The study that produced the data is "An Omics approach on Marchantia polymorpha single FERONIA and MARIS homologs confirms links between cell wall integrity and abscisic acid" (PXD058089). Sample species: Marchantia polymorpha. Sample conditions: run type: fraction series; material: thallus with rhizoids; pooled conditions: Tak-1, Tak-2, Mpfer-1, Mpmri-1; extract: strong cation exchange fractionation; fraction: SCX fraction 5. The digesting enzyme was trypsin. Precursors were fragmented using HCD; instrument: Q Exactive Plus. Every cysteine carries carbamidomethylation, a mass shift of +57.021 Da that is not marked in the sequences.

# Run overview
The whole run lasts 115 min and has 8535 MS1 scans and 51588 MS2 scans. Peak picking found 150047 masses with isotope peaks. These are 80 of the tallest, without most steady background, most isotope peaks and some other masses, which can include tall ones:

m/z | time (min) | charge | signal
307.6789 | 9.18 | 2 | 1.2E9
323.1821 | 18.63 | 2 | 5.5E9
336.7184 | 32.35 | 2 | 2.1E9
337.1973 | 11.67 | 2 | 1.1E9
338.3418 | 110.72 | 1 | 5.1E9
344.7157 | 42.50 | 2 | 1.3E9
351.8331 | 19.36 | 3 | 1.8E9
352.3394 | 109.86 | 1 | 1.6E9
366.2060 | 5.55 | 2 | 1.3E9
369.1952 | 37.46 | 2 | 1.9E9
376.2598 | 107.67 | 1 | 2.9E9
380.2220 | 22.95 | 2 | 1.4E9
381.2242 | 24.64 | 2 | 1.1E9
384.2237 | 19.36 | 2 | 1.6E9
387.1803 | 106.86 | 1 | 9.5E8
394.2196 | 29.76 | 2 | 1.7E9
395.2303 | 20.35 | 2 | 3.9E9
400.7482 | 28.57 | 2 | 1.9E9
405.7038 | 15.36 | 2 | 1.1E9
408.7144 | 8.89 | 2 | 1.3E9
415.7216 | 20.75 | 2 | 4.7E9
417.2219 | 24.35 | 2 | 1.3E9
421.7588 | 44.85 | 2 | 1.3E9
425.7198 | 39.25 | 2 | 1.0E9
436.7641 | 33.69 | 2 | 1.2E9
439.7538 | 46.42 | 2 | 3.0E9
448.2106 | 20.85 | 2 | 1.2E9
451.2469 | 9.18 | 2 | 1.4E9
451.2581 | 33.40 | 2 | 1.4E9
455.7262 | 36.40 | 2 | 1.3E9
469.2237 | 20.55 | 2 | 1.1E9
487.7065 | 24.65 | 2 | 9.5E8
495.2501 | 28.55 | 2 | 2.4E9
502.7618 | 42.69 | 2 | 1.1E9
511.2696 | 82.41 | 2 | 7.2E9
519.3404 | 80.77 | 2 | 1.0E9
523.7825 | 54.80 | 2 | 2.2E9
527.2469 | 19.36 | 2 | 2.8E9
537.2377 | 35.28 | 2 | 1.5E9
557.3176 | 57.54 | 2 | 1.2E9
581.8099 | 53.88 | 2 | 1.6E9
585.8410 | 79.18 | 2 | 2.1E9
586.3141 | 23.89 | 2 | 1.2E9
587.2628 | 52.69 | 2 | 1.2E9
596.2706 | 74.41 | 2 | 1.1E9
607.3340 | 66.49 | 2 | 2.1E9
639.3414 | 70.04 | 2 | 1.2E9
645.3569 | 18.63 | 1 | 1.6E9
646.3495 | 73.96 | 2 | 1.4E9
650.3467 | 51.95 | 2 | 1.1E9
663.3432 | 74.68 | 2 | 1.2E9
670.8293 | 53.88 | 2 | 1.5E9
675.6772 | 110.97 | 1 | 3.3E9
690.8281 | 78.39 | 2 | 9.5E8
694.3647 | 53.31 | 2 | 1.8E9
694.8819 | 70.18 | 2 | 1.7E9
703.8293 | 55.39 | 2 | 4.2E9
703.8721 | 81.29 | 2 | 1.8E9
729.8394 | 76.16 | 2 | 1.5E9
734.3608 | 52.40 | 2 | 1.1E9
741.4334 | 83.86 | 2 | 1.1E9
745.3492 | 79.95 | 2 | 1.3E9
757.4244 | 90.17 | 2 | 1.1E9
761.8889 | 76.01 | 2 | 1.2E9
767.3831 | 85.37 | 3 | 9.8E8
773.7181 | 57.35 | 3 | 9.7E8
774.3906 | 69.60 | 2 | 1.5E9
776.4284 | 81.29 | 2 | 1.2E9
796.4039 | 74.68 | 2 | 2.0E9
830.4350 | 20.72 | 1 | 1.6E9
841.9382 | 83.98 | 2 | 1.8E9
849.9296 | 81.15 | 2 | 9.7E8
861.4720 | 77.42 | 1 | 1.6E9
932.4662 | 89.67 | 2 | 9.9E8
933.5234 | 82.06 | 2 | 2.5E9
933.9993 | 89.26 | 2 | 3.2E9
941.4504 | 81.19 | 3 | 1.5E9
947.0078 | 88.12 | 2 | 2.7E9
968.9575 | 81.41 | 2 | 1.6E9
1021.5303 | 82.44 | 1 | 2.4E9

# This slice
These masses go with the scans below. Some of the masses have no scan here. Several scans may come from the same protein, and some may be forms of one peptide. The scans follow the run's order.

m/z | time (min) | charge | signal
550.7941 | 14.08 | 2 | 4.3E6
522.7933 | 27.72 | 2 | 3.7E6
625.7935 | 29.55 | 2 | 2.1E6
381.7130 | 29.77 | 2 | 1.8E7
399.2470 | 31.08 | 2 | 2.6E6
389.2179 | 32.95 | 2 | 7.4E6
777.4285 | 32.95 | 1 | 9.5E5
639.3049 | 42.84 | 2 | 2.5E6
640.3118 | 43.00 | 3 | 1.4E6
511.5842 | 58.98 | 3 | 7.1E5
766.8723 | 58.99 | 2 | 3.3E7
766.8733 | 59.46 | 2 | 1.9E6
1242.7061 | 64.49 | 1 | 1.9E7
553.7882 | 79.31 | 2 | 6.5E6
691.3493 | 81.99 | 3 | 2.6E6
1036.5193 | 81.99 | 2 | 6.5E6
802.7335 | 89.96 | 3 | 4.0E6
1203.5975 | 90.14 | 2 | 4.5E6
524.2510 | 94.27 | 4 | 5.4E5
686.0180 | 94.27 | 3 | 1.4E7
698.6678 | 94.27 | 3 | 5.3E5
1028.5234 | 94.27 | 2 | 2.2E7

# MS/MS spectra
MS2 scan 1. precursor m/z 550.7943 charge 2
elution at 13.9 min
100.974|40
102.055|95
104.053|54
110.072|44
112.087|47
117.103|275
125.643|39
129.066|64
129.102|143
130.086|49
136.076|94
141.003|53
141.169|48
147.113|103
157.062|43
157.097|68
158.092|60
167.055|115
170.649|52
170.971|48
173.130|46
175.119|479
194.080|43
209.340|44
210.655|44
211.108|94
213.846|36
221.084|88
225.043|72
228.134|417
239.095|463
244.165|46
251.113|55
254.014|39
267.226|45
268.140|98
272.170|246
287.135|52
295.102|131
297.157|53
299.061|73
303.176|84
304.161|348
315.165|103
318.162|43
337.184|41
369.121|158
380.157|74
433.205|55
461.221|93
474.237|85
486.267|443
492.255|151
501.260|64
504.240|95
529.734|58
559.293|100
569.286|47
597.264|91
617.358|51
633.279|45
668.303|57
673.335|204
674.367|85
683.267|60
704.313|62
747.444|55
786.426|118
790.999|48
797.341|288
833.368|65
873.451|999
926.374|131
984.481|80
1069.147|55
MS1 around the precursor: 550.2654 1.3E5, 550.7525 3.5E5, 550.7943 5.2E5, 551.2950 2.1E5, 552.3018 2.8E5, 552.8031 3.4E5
Proposed peptides:
#1 VQSLNQQQR (confidence 0.98)
Source protein: Uncharacterized protein (MARPO_0008s0081, A0A2R6XMI1)
Ions assigned:
873.451	y7+
175.119	y1+
228.134	b2+
673.335	y5+
492.255	y8-H2O++
786.426	y6+
315.165	b3+
559.293	y4+
211.108	b2-NH3+
303.176	y2+
984.481	y8-NH3+
501.260	y8++
158.092	y1-NH3+
297.157	b3-H2O+
112.087	immonium R-NH3

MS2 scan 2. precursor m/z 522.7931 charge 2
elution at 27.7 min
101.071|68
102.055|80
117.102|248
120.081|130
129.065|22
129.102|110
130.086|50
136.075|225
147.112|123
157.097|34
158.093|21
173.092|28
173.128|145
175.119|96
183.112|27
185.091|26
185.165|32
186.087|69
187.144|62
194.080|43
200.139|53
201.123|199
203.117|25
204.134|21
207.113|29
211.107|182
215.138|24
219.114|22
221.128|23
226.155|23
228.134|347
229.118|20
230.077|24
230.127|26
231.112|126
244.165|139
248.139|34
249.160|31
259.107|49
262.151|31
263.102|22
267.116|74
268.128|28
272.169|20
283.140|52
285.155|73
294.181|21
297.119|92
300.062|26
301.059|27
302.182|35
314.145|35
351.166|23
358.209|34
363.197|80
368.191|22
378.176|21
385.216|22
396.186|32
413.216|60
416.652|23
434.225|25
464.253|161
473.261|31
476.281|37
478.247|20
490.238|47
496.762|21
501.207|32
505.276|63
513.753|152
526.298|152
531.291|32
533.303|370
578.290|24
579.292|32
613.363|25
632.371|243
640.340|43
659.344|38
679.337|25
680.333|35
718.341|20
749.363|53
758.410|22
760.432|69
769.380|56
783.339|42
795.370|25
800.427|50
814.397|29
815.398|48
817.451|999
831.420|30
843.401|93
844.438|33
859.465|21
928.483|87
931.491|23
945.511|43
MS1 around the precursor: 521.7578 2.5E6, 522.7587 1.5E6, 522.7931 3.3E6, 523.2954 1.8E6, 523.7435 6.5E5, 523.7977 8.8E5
Proposed peptides:
#1 VQGQVGLTSR (confidence 0.99)
Source protein: Uncharacterized protein (MARPO_0008s0081, A0A2R6XMI1)
Ions assigned:
817.451	y8+
533.303	y5+
228.134	b2+
632.371	y6+
211.107	b2-NH3+
464.253	y9-H2O++
129.102	internal VG-CO
175.119	y1+
928.483	y9-NH3+
363.197	y3+
285.155	b3+
760.432	y7+
186.087	internal QG
101.071	immonium Q
187.144	internal LT-CO
413.216	b4+
200.139	a2+
800.427	y8-NH3+
945.511	y9+
476.281	y4+
314.145	internal QGQ
157.097	internal VG
396.186	b4-NH3+
262.151	y2+
473.261	y9++
268.128	b3-NH3+
215.138	internal LT
385.216	a4+
158.093	y1-NH3+

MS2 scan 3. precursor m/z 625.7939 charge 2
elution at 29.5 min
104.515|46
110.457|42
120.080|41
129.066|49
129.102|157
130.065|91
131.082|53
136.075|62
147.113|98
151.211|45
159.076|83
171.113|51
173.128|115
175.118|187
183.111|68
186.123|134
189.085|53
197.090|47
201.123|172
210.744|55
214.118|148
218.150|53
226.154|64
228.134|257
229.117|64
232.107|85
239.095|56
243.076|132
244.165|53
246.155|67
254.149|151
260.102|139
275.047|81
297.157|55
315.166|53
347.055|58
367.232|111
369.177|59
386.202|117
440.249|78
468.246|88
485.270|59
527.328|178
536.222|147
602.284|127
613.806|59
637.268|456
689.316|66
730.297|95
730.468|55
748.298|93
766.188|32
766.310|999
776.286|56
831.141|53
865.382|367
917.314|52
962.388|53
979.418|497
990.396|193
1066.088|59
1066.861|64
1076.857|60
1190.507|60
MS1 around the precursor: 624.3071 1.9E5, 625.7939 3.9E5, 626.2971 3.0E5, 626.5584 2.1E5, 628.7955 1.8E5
Proposed peptides:
#1 ASINVETSNCR (confidence 0.99)
Source protein: Uncharacterized protein (MARPO_0008s0081, A0A2R6XMI1)
Ions assigned:
766.310	y6+
979.418	y8+
637.268	y5+
865.382	y7+
228.134	internal IN
175.118	y1+
201.123	internal SI
254.149	b3-H2O+
214.118	internal NV
536.222	y4+
186.123	internal NV-CO
386.202	b4+
173.128	internal SI-CO
748.298	y6-H2O+
468.246	b5-NH3+
159.076	b2+
183.111	internal SI-H2O
229.117	internal VE
485.270	b5+
369.177	b4-NH3+
315.166	internal SIN
131.082	a2+
189.085	internal TS
962.388	y8-NH3+
244.165	a3+

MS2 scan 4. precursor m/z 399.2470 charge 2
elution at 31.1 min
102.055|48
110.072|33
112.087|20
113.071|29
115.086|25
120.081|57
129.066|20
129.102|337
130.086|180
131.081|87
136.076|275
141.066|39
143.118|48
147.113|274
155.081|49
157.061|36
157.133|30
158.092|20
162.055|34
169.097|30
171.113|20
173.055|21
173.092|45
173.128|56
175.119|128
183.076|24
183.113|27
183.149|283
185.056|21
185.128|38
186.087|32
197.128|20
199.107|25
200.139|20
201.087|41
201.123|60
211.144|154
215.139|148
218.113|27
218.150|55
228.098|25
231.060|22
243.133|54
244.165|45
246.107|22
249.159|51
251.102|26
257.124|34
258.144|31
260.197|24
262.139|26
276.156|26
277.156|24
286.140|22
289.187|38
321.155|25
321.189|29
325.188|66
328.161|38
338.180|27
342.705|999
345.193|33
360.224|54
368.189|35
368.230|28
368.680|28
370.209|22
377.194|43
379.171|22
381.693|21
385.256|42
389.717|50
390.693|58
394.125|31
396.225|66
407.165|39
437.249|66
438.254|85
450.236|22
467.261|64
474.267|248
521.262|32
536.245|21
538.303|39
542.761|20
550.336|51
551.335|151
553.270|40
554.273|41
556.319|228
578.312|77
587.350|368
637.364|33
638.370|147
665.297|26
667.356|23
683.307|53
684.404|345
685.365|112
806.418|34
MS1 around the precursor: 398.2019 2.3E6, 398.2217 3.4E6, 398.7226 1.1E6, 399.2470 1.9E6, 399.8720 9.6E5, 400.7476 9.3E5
Proposed peptides:
#1 LPLNAAAK (confidence 0.95)
Source protein: Uncharacterized protein (MARPO_0008s0081, A0A2R6XMI1)
Ions assigned:
342.705	y7++
587.350	y6+
684.404	y7+
129.102	y1-H2O+
183.149	a2+
147.113	y1+
474.267	y5+
130.086	y1-NH3+
211.144	b2+
325.188	internal PLN
396.225	internal PLNA
467.261	internal PLNAA
201.123	y2-NH3+
218.150	y2+
360.224	y4+
289.187	y3+
328.161	internal NAAA
257.124	internal NAA
186.087	internal NA
370.209	internal LNAA
158.092	internal NA-CO
200.139	y2-H2O+

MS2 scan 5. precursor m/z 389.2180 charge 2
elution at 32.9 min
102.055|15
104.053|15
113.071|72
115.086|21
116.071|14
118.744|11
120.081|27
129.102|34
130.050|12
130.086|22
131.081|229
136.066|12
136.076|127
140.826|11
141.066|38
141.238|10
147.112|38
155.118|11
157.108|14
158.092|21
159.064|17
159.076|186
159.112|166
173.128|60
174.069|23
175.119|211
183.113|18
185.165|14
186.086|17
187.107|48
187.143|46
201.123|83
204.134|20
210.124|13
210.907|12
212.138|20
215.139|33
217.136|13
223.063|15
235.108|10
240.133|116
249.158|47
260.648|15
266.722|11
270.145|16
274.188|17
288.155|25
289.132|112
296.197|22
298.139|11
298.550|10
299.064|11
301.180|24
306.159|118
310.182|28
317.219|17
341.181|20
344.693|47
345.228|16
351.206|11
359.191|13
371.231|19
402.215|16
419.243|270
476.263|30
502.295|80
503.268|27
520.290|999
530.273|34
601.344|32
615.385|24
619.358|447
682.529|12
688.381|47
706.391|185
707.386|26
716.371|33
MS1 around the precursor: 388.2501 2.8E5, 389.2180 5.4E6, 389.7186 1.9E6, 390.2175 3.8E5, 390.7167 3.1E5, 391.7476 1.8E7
Proposed peptides:
#1 ASVTIMR (confidence 0.99)
Source protein: Uncharacterized protein (Mp_1g20960, A0AAF6ASH0)
Ions assigned:
520.290	y4+
619.358	y5+
419.243	y3+
131.081	a2+
175.119	y1+
159.076	b2+
706.391	y6+
159.112	internal SV-CO
306.159	y2+
240.133	b3-H2O+
289.132	y2-NH3+
201.123	internal VT
173.128	internal VT-CO
187.107	internal SV
688.381	y6-H2O+
344.693	y6-H2O++
187.143	internal TI-CO
141.066	b2-H2O+
215.139	internal TI
601.344	y5-H2O+
310.182	y5++
503.268	y4-NH3+
288.155	internal SVT
301.180	y5-H2O++
158.092	y1-NH3+
341.181	b4-H2O+
183.113	internal VT-H2O
270.145	internal SVT-H2O
402.215	y3-NH3+
260.648	y4++
104.053	immonium M
157.108	y1-H2O+
359.191	b4+

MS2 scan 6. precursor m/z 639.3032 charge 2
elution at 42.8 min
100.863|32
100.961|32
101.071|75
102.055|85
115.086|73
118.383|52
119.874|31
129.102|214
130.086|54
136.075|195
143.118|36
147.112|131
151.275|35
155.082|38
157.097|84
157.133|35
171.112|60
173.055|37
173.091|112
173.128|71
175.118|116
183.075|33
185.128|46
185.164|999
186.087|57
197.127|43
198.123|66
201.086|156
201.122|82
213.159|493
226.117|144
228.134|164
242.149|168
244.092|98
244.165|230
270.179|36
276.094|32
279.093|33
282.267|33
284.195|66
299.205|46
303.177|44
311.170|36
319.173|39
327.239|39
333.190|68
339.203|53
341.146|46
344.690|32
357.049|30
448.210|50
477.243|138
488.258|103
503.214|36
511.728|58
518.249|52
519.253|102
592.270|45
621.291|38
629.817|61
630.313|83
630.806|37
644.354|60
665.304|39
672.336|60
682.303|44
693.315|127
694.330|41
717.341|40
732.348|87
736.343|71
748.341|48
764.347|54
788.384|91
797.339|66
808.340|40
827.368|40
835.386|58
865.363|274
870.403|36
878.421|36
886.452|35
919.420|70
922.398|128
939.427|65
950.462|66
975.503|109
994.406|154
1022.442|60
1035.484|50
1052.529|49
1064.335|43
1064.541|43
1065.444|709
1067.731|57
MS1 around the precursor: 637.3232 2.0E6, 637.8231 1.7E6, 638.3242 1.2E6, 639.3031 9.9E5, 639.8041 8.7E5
Proposed peptides:
#1 VIAEGDTDGSWK (confidence 0.99)
Source protein: Uncharacterized protein (MARPO_0008s0081, A0A2R6XMI1)
Ions assigned:
185.164	a2+
1065.444	y10+
213.159	b2+
865.363	y8+
129.102	y1-H2O+
994.406	y9+
477.243	y4+
147.112	y1+
693.315	y6+
102.055	immonium E
333.190	y2+
284.195	b3+
130.086	y1-NH3+
592.270	y5+
808.340	y7+
Likely interfering peptide: VGAVTIATNM(ox)AGR, charge 2, m/z 638.84; its peaks: b2+ 157.097, y1+ 175.118, b3+ 228.134, y3+ 303.177, y6+ 665.304, y9+ 950.462

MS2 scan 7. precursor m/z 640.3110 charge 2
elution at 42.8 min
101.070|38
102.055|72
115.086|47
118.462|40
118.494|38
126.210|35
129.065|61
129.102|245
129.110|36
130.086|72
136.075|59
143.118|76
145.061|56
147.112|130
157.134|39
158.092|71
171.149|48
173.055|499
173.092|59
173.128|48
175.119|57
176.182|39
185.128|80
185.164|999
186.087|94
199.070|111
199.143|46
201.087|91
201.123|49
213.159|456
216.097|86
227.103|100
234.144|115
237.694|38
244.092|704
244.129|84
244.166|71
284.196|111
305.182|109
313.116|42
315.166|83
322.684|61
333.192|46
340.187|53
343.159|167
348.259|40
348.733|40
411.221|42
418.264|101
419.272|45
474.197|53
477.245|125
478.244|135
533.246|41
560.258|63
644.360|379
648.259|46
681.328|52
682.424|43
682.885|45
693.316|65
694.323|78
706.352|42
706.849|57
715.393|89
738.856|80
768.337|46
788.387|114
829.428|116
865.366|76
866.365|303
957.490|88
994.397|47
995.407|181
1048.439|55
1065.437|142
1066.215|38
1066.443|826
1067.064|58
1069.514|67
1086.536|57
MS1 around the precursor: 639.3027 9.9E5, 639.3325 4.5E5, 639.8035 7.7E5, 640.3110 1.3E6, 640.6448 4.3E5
Proposed peptides:
#1 VIAEGDTDGSWK via the M+2 peak (confidence 0.90)
Source protein: Uncharacterized protein (MARPO_0008s0081, A0A2R6XMI1)
Ions assigned:
185.164	a2+
1066.443	y10+ isotope
213.159	b2+
866.365	y8+ isotope
129.102	y1-H2O+
995.407	y9+ isotope
1065.437	y10+
147.112	y1+
477.245	y4+
284.196	b3+
694.323	y6+ isotope
865.366	y8+
130.086	y1-NH3+
102.055	immonium E
693.316	y6+
994.397	y9+
333.192	y2+

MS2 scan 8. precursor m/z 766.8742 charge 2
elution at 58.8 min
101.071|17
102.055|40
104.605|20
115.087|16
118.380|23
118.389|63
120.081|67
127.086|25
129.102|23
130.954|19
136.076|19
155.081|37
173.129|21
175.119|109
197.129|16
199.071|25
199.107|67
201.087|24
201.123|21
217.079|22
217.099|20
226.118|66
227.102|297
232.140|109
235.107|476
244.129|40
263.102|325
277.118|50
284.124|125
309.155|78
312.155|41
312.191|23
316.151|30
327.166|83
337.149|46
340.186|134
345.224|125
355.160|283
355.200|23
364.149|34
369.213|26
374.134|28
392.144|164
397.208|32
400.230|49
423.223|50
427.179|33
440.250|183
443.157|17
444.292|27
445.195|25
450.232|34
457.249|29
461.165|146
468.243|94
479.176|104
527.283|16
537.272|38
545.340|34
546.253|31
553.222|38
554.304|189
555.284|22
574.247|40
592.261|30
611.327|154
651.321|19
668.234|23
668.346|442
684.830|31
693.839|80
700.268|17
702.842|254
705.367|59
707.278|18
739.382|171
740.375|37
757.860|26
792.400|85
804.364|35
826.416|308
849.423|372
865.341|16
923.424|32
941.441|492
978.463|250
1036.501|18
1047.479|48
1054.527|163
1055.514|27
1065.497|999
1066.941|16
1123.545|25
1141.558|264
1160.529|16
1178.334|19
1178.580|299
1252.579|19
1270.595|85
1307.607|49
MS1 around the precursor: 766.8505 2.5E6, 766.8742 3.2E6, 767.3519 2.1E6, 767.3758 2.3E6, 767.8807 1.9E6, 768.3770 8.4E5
Proposed peptides:
#1 AGPEISEGSCTVLGR (confidence 0.99)
Source protein: Uncharacterized protein (Mp_1g20960, A0AAF6ASH0)
Ions assigned:
1065.497	y10+
849.423	y8+
1178.580	y11+
355.160	b4+
702.842	y13++
978.463	y9+
440.250	a5+
340.186	internal PEI
345.224	y3+
284.124	internal GPE
232.140	y2+
175.119	y1+
468.243	b5+
792.400	y7+
327.166	a4+
693.839	y13-H2O++
226.118	b3+
705.367	y6+
1047.479	y10-H2O+
337.149	b4-H2O+
102.055	immonium E
545.340	y5+
450.232	b5-H2O+
397.208	internal GPEI
444.292	y4+
757.860	precursor-H2O++
101.071	a2+
Likely interfering peptide: DFESLDSAGGPGPQR, charge 2, m/z 766.85; its peaks: b2+ 263.102, b3+ 392.144, y3+ 400.230, y4+ 457.249, b4+ 479.176, y5+ 554.304, b5+ 592.261, y6+ 611.327, y7+ 668.346, y8+ 739.382, y9+ 826.416, y10+ 941.441, y11+ 1054.527, y12+ 1141.558, y13+ 1270.595

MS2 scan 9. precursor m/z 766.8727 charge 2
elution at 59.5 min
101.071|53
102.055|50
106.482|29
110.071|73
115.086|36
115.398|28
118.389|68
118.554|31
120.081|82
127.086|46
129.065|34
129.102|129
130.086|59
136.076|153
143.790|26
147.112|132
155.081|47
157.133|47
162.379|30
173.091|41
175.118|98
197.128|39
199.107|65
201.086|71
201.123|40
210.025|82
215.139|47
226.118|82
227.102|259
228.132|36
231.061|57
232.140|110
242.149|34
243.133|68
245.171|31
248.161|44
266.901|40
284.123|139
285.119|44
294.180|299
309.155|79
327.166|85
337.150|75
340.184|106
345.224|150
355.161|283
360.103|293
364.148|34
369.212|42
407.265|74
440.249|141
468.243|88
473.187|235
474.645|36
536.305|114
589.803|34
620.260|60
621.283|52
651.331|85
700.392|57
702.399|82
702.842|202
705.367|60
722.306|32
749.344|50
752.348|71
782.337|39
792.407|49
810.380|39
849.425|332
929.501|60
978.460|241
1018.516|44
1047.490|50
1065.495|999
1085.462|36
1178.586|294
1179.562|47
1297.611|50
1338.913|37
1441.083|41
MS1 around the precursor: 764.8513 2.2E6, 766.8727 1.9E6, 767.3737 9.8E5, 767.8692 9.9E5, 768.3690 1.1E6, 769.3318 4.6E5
Same precursor as scan 8. Shared peaks include that scan's y3+, y6+, y7+, y8+, y9+, y10+, y11+ and y13++.
Proposed peptides:
#1 AGPEISEGSCTVLGR (confidence 0.99)
Source protein: Uncharacterized protein (Mp_1g20960, A0AAF6ASH0)
Ions assigned:
1065.495	y10+
849.425	y8+
1178.586	y11+
355.161	b4+
227.102	internal PE
978.460	y9+
702.842	y13++
345.224	y3+
440.249	a5+
284.123	internal GPE
232.140	y2+
340.184	internal PEI
175.118	y1+
468.243	b5+
327.166	a4+
226.118	b3+
337.150	b4-H2O+
243.133	internal EI
199.107	internal PE-CO
705.367	y6+
101.071	a2+
102.055	immonium E
1047.490	y10-H2O+
792.407	y7+
215.139	internal EI-CO
155.081	internal GP
127.086	internal GP-CO
201.123	internal IS
129.065	b2+

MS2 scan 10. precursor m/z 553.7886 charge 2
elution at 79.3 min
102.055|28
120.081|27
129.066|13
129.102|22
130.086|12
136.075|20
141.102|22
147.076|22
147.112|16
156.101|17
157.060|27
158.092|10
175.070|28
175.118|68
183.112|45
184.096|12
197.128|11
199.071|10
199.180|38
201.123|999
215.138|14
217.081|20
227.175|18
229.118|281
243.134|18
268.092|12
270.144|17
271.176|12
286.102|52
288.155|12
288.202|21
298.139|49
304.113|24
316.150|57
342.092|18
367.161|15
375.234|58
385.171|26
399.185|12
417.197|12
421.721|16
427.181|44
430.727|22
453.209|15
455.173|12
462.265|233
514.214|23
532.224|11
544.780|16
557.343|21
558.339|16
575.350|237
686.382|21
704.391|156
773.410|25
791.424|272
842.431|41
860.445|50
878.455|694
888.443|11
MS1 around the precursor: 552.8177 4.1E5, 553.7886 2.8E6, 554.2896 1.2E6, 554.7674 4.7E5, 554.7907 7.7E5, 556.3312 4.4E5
Proposed peptides:
#1 DLSSELSSLR (confidence 0.99)
Source protein: Uncharacterized protein (MARPO_0008s0081, A0A2R6XMI1)
Ions assigned:
201.123	a2+
878.455	y8+
229.118	b2+
791.424	y7+
575.350	y5+
462.265	y4+
704.391	y6+
175.118	y1+
375.234	y3+
316.150	b3+
286.102	internal SSE-H2O
860.445	y8-H2O+
298.139	b3-H2O+
175.070	internal SS
102.055	immonium E
157.060	internal SS-H2O
385.171	b4-H2O+
773.410	y7-H2O+
304.113	internal SSE
514.214	b5-H2O+
430.727	y8-H2O++
147.076	internal SS-CO
288.202	y2+
557.343	y5-H2O+
686.382	y6-H2O+
217.081	internal SE
243.134	internal EL
544.780	precursor-H2O++
215.138	internal EL-CO
288.155	a3+
417.197	internal LSSE
271.176	y2-NH3+
532.224	b5+
199.071	internal SE-H2O
158.092	y1-NH3+

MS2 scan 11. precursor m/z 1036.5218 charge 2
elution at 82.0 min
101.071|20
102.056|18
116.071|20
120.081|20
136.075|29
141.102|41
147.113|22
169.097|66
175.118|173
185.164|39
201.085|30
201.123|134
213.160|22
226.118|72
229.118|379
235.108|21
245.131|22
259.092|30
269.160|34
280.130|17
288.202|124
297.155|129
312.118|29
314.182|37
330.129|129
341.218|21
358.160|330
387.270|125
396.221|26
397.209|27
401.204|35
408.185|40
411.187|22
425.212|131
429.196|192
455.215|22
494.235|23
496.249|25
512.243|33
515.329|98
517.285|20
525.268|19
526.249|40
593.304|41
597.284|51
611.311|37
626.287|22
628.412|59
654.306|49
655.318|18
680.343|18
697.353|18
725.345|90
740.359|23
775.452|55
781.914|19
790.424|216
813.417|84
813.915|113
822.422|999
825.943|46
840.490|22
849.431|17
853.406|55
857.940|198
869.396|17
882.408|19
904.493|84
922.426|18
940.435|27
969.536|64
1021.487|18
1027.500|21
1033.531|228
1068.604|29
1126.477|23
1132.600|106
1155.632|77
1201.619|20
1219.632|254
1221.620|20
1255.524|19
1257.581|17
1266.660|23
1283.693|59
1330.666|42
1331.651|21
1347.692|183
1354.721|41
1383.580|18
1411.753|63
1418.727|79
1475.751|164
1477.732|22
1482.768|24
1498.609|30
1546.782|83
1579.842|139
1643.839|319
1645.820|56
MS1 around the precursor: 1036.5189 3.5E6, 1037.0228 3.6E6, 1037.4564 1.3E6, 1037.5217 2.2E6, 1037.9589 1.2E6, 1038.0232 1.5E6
Proposed peptides:
#1 VEEAPAGAQSVEEM(ox)LQVLR (confidence 0.99)
Source protein: Uncharacterized protein (Mp_1g20960, A0AAF6ASH0)
Ions assigned:
822.422	y15++
229.118	b2+
358.160	b3+
1643.839	y15+
1219.632	y10+
1033.531	y8+
790.424	y15-CH4SO++
857.940	y16++
429.196	b4+
1347.692	y11+
175.118	y1+
1475.751	y13+
1579.842	y15-CH4SO+
201.123	a2+
425.212	internal PAGAQ
297.155	internal APAG
330.129	internal EEA
387.270	y3+
288.202	y2+
813.915	y15-NH3++
1132.600	y9+
515.329	y4+
725.345	b8+
904.493	y7+
813.417	y15-H2O++
1546.782	y14+
1418.727	y12+
1155.632	y10-CH4SO+
226.118	internal PAG
169.097	internal AP
969.536	y8-CH4SO+
1411.753	y13-CH4SO+
1283.693	y11-CH4SO+
628.412	y5+
775.452	y6+
853.406	b9+
597.284	b6+
654.306	b7+
825.943	y16-CH4SO++
1330.666	y11-NH3+
141.102	internal AP-CO
1354.721	y12-CH4SO+
526.249	b5+
401.204	a4+
512.243	internal PAGAQS
259.092	internal EE
201.085	internal EA
1068.604	y9-CH4SO+
312.118	internal EEA-H2O
940.435	b10+
411.187	b4-H2O+
840.490	y7-CH4SO+
341.218	internal LQV
101.071	immonium Q
1201.619	y10-H2O+
922.426	b10-H2O+
1021.487	b11-H2O+
697.353	a8+
102.056	immonium E
849.431	y16-NH3++
Likely interfering peptide: IVSFEDQEDESDYGWVR, charge 2, m/z 1037.45; its peaks: b2+ 213.160, y4+ 517.285, y7+ 882.408, y9+ 1126.477, y10+ 1255.524, y11+ 1383.580, y12+ 1498.609

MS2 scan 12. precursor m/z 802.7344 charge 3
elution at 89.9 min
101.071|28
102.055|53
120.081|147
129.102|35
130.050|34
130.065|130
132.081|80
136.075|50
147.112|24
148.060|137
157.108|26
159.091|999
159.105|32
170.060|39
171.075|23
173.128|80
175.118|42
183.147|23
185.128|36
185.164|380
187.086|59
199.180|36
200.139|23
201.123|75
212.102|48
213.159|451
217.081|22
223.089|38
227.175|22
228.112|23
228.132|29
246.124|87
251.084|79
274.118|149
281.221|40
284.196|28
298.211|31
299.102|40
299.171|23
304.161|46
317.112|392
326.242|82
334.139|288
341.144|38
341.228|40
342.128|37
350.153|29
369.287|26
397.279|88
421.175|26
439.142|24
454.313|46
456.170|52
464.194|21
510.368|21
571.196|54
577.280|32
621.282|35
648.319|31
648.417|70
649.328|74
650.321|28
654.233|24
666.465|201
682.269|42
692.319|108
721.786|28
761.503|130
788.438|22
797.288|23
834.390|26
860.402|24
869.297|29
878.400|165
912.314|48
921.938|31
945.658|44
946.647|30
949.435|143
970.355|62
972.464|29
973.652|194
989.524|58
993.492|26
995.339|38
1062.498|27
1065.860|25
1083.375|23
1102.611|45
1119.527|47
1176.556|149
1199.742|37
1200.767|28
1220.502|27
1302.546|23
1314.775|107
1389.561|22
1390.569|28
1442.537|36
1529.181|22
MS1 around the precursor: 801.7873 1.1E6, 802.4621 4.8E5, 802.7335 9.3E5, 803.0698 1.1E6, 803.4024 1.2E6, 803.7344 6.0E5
Proposed peptides:
#1 VLIALRPPLPEDPNEDDTSWE (confidence 0.99)
Source protein: Uncharacterized protein (Mp_1g20960, A0AAF6ASH0)
Ions assigned:
159.091	immonium W
213.159	b2+
185.164	a2+
334.139	y2+
666.465	b6+
973.652	b9+
274.118	internal SW
148.060	y1+
1314.775	b12+
397.279	b4+
246.124	internal SW-CO
326.242	b3+
571.196	internal PNEDD
102.055	immonium E
456.170	internal EDPN
212.102	internal PN
454.313	internal IALR
945.658	a9+
682.269	internal PEDPNE
341.228	internal ALR
341.144	internal PNE
342.128	internal PED
1199.742	b11+
199.180	internal LI-CO
185.128	internal IA
130.050	y1-H2O+
298.211	internal LIA
369.287	a4+
421.175	y3+
227.175	internal LI
217.081	internal DT
510.368	b5+

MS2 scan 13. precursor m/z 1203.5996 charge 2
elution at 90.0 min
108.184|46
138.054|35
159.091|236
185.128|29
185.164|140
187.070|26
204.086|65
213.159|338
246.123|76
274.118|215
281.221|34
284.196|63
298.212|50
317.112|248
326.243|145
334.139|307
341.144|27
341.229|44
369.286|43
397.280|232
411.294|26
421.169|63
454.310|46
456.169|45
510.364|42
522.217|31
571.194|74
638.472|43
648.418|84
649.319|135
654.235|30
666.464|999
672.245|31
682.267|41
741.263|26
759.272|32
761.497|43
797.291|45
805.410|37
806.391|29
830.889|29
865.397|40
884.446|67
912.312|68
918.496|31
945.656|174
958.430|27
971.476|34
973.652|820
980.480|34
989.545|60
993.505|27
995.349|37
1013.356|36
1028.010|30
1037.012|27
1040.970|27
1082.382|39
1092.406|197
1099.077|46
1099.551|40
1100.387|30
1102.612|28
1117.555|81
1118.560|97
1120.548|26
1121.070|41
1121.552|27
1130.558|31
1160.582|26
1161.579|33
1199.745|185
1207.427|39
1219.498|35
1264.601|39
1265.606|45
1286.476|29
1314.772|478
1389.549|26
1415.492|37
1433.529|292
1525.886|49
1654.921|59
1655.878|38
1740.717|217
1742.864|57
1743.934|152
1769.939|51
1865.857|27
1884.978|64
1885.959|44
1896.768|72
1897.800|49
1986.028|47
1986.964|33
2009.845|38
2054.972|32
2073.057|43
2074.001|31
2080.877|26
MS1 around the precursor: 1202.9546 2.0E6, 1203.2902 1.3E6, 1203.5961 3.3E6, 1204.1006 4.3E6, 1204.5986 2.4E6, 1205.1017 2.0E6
Same neutral mass as scan 12, at another charge and at about the same time. Shared peaks include that scan's b4+, b5+, b6+, b9+, b11+, b12+, y2+ and y3+.
Proposed peptides:
#1 VLIALRPPLPEDPNEDDTSWE (confidence 0.99)
Source protein: Uncharacterized protein (Mp_1g20960, A0AAF6ASH0)
Ions assigned:
666.464	b6+
973.652	b9+
1314.772	b12+
213.159	b2+
334.139	y2+
1433.529	y12+
159.091	immonium W
397.280	b4+
1740.717	y15+
274.118	internal SW
1092.406	y9+
1199.745	b11+
945.656	a9+
326.243	b3+
185.164	a2+
649.319	internal PPLPED
246.123	internal SW-CO
571.194	internal PNEDD
1884.978	b17+
421.169	y3+
1654.921	b15+
1769.939	b16+
298.212	internal LIA
1986.028	b18+
454.310	internal IALR
456.169	internal EDPN
341.229	internal ALR
2073.057	b19+
369.286	a4+
638.472	a6+
510.364	b5+
682.267	internal PEDPNE
1207.427	y10+
995.349	y8+
522.217	y4+
672.245	internal PNEDDT
1028.010	b19-H2O++
185.128	internal IA
1040.970	y18++
341.144	internal PNE
993.505	b18++
1121.552	b20-NH3++
411.294	internal LIAL

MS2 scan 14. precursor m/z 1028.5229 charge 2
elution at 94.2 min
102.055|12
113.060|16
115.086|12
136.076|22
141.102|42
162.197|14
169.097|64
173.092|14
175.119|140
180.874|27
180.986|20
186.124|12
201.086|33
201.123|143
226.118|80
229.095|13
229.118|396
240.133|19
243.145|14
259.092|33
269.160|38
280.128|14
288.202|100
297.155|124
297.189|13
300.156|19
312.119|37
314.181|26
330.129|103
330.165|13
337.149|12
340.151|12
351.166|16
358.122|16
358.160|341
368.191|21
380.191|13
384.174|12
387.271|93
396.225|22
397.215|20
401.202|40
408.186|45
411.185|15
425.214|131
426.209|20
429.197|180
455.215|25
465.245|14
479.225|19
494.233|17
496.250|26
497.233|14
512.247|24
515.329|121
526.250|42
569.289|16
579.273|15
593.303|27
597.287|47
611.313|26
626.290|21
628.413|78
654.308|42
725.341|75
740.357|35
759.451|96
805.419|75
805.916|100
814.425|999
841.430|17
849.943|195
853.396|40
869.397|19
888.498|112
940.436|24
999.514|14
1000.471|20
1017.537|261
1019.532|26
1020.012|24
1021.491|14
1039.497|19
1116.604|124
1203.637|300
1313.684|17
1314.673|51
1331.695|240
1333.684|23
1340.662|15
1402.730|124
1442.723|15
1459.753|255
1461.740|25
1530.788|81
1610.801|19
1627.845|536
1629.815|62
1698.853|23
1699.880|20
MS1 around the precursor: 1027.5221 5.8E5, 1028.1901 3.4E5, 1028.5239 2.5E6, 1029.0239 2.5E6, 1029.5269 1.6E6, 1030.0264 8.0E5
Compared with scan 11, the neutral mass is about 16.00 Da lighter. The peaks in common include that scan's b8+, b9+, b10+, y1+, y2+, y3+, y4+ and y5+. Shifted by that mass: that scan's y6+ to 759.451, y7+ to 888.498, y8+ to 1017.537, y9+ to 1116.604, y10+ to 1203.637.
Proposed peptides:
#1 VEEAPAGAQSVEEMLQVLR (confidence 0.99)
Source protein: Uncharacterized protein (Mp_1g20960, A0AAF6ASH0)
Ions assigned:
814.425	y15++
1627.845	y15+
229.118	b2+
358.160	b3+
1203.637	y10+
1017.537	y8+
1459.753	y13+
1331.695	y11+
849.943	y16++
429.197	b4+
201.123	a2+
175.119	y1+
425.214	internal PAGAQ
297.155	internal APAG
1116.604	y9+
1402.730	y12+
515.329	y4+
888.498	y7+
330.129	internal EEA
805.916	y15-NH3++
288.202	y2+
759.451	y6+
387.271	y3+
1530.788	y14+
226.118	internal PAG
628.413	y5+
725.341	b8+
805.419	y15-H2O++
169.097	internal AP
1314.673	y11-NH3+
597.287	b6+
654.308	b7+
526.250	b5+
141.102	internal AP-CO
401.202	a4+
853.396	b9+
312.119	internal EEA-H2O
201.086	internal EA
259.092	internal EE
512.247	internal PAGAQS
1020.012	precursor-NH3++
940.436	b10+
240.133	internal APA
1039.497	b11+
1313.684	y11-H2O+
841.430	y16-NH3++
569.289	a6+
1442.723	y13-NH3+
411.185	b4-H2O+
579.273	b6-H2O+
173.092	internal EA-CO
1021.491	b11-H2O+
330.165	a3+
102.055	immonium E
340.151	b3-H2O+

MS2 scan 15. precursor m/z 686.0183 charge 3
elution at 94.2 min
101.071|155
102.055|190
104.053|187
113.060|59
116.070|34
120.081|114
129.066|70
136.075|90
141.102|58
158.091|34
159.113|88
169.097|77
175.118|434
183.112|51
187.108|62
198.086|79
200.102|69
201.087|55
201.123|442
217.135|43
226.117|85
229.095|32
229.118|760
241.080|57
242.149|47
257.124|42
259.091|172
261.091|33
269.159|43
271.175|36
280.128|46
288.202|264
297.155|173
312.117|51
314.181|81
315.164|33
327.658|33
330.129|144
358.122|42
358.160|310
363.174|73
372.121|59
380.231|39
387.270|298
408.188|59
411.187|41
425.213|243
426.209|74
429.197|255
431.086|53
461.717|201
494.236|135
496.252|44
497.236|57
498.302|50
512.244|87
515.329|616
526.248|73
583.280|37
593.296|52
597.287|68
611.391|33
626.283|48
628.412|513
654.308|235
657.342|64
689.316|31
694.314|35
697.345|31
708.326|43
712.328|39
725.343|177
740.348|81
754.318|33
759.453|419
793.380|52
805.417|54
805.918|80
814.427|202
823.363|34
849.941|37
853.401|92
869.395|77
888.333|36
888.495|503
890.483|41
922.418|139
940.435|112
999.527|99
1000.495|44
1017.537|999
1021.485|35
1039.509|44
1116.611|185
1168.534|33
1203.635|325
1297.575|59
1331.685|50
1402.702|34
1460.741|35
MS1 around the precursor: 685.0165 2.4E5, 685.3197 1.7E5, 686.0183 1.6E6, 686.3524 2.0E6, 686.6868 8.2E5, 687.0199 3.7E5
Same neutral mass as scan 14, at another charge and at about the same time. Shared peaks include scan 14's y6+, y7+, y8+, y9+, y10+, y11+, y15++ and y16++.
Proposed peptides:
#1 VEEAPAGAQSVEEMLQVLR (confidence 0.99)
Source protein: Uncharacterized protein (Mp_1g20960, A0AAF6ASH0)
Ions assigned:
1017.537	y8+
229.118	b2+
515.329	y4+
628.412	y5+
888.495	y7+
201.123	a2+
175.118	y1+
759.453	y6+
1203.635	y10+
358.160	b3+
387.270	y3+
288.202	y2+
429.197	b4+
425.213	internal PAGAQ
654.308	b7+
814.427	y15++
102.055	immonium E
104.053	immonium M
1116.611	y9+
725.343	b8+
297.155	internal APAG
259.091	internal EE
101.071	immonium Q
330.129	internal EEA
922.418	b10-H2O+
940.435	b10+
999.527	y8-H2O+
853.401	b9+
159.113	internal SV-CO
512.244	internal PAGAQS
226.117	internal PAG
805.918	y15-NH3++
169.097	internal AP
526.248	b5+
129.066	internal AG
200.102	internal AQ
597.287	b6+
657.342	y11-H2O++
187.108	internal SV
1297.575	b13+
141.102	internal AP-CO
241.080	internal EE-H2O
201.087	internal EA
805.417	y15-H2O++
312.117	internal EEA-H2O
1331.685	y11+
498.302	y4-NH3+
242.149	internal LQ
1039.509	b11+
257.124	internal GAQ
411.187	b4-H2O+
380.231	y6++
849.941	y16++
271.175	y2-NH3+
1021.485	b11-H2O+
158.091	y1-NH3+
611.391	y5-NH3+
1168.534	b12+
315.164	internal QSV
261.091	internal EM
697.345	a8+

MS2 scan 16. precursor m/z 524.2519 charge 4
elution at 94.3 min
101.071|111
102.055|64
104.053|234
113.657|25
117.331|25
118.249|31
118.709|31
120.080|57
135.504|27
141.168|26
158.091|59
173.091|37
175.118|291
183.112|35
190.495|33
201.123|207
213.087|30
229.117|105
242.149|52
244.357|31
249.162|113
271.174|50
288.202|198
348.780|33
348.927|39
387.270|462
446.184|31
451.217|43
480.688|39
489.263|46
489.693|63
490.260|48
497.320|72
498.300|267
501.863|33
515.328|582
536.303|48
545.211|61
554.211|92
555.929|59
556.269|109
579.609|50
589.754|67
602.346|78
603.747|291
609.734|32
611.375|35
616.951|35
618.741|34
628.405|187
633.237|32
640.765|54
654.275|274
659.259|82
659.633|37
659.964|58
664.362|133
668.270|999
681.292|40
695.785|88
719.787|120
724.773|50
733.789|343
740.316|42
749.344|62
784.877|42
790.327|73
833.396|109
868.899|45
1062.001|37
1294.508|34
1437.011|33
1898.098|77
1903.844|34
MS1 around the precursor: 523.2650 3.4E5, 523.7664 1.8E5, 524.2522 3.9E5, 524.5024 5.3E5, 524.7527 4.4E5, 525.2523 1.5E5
Relative to scan 15, this peptide measures about 37.95 Da heavier. The peaks in common include scan 15's b2+, y1+, y2+, y3+, y4+ and y5+. Moved by the same mass, divided by the ion's charge: scan 15's y15++ to 833.396.
Proposed peptides:
#1 VEEAPAGAQSVEEMLQVLR with a calcium ion in place of two protons (+37.947 Da); the site is not settled (confidence 0.90)
Source protein: Uncharacterized protein (Mp_1g20960, A0AAF6ASH0)
Ions assigned:
515.328	y4+
387.270	y3+
175.118	y1+
498.300	y4-NH3+
104.053	immonium M
201.123	a2+
288.202	y2+
628.405	y5+
101.071	immonium Q
833.396	y15++
229.117	b2+
497.320	y4-H2O+
102.055	immonium E
158.091	y1-NH3+
271.174	y2-NH3+
784.877	y14++

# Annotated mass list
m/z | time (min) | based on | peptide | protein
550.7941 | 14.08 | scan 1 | VQSLNQQQR | Uncharacterized protein (A0A2R6XMI1)
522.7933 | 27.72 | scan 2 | VQGQVGLTSR | Uncharacterized protein (A0A2R6XMI1)
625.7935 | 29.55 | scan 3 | ASINVETSNCR | Uncharacterized protein (A0A2R6XMI1)
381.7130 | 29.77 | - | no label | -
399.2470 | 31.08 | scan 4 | LPLNAAAK | Uncharacterized protein (A0A2R6XMI1)
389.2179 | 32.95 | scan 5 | ASVTIMR | Uncharacterized protein (A0AAF6ASH0)
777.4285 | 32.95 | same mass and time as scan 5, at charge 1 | ASVTIMR | Uncharacterized protein (A0AAF6ASH0)
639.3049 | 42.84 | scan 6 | VIAEGDTDGSWK | Uncharacterized protein (A0A2R6XMI1)
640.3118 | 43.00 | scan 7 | VIAEGDTDGSWK via the M+2 peak | Uncharacterized protein (A0A2R6XMI1)
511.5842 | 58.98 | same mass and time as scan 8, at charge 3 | AGPEISEGSCTVLGR | Uncharacterized protein (A0AAF6ASH0)
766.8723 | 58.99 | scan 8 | AGPEISEGSCTVLGR | Uncharacterized protein (A0AAF6ASH0)
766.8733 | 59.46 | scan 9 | AGPEISEGSCTVLGR | Uncharacterized protein (A0AAF6ASH0)
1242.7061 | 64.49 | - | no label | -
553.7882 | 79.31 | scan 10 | DLSSELSSLR | Uncharacterized protein (A0A2R6XMI1)
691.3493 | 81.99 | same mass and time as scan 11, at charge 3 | VEEAPAGAQSVEEM(ox)LQVLR | Uncharacterized protein (A0AAF6ASH0)
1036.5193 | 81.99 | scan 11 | VEEAPAGAQSVEEM(ox)LQVLR | Uncharacterized protein (A0AAF6ASH0)
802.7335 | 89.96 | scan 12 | VLIALRPPLPEDPNEDDTSWE | Uncharacterized protein (A0AAF6ASH0)
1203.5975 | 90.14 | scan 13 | VLIALRPPLPEDPNEDDTSWE | Uncharacterized protein (A0AAF6ASH0)
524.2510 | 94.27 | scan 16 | VEEAPAGAQSVEEMLQVLR with a calcium ion in place of two protons (+37.947 Da); the site is not settled | Uncharacterized protein (A0AAF6ASH0)
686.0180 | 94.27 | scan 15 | VEEAPAGAQSVEEMLQVLR | Uncharacterized protein (A0AAF6ASH0)
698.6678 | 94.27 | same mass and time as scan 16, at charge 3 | VEEAPAGAQSVEEMLQVLR with a calcium ion in place of two protons (+37.947 Da) (unlocalised) | Uncharacterized protein (A0AAF6ASH0)
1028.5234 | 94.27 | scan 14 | VEEAPAGAQSVEEMLQVLR | Uncharacterized protein (A0AAF6ASH0)

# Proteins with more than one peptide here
- Scans 1, 2, 3, 4, 6, 7 and 10: 6 peptides of Uncharacterized protein (MARPO_0008s0081, A0A2R6XMI1). These scans cover residues 150-159, 465-475, 630-638, 726-735, 1351-1358 and 1519-1530 of its 1534 residues.
- Scans 5, 8, 9, 11, 12, 13, 14, 15 and 16: 4 peptides of Uncharacterized protein (Mp_1g20960, A0AAF6ASH0). These scans cover residues 81-99, 284-290 and 404-439 of its 439 residues.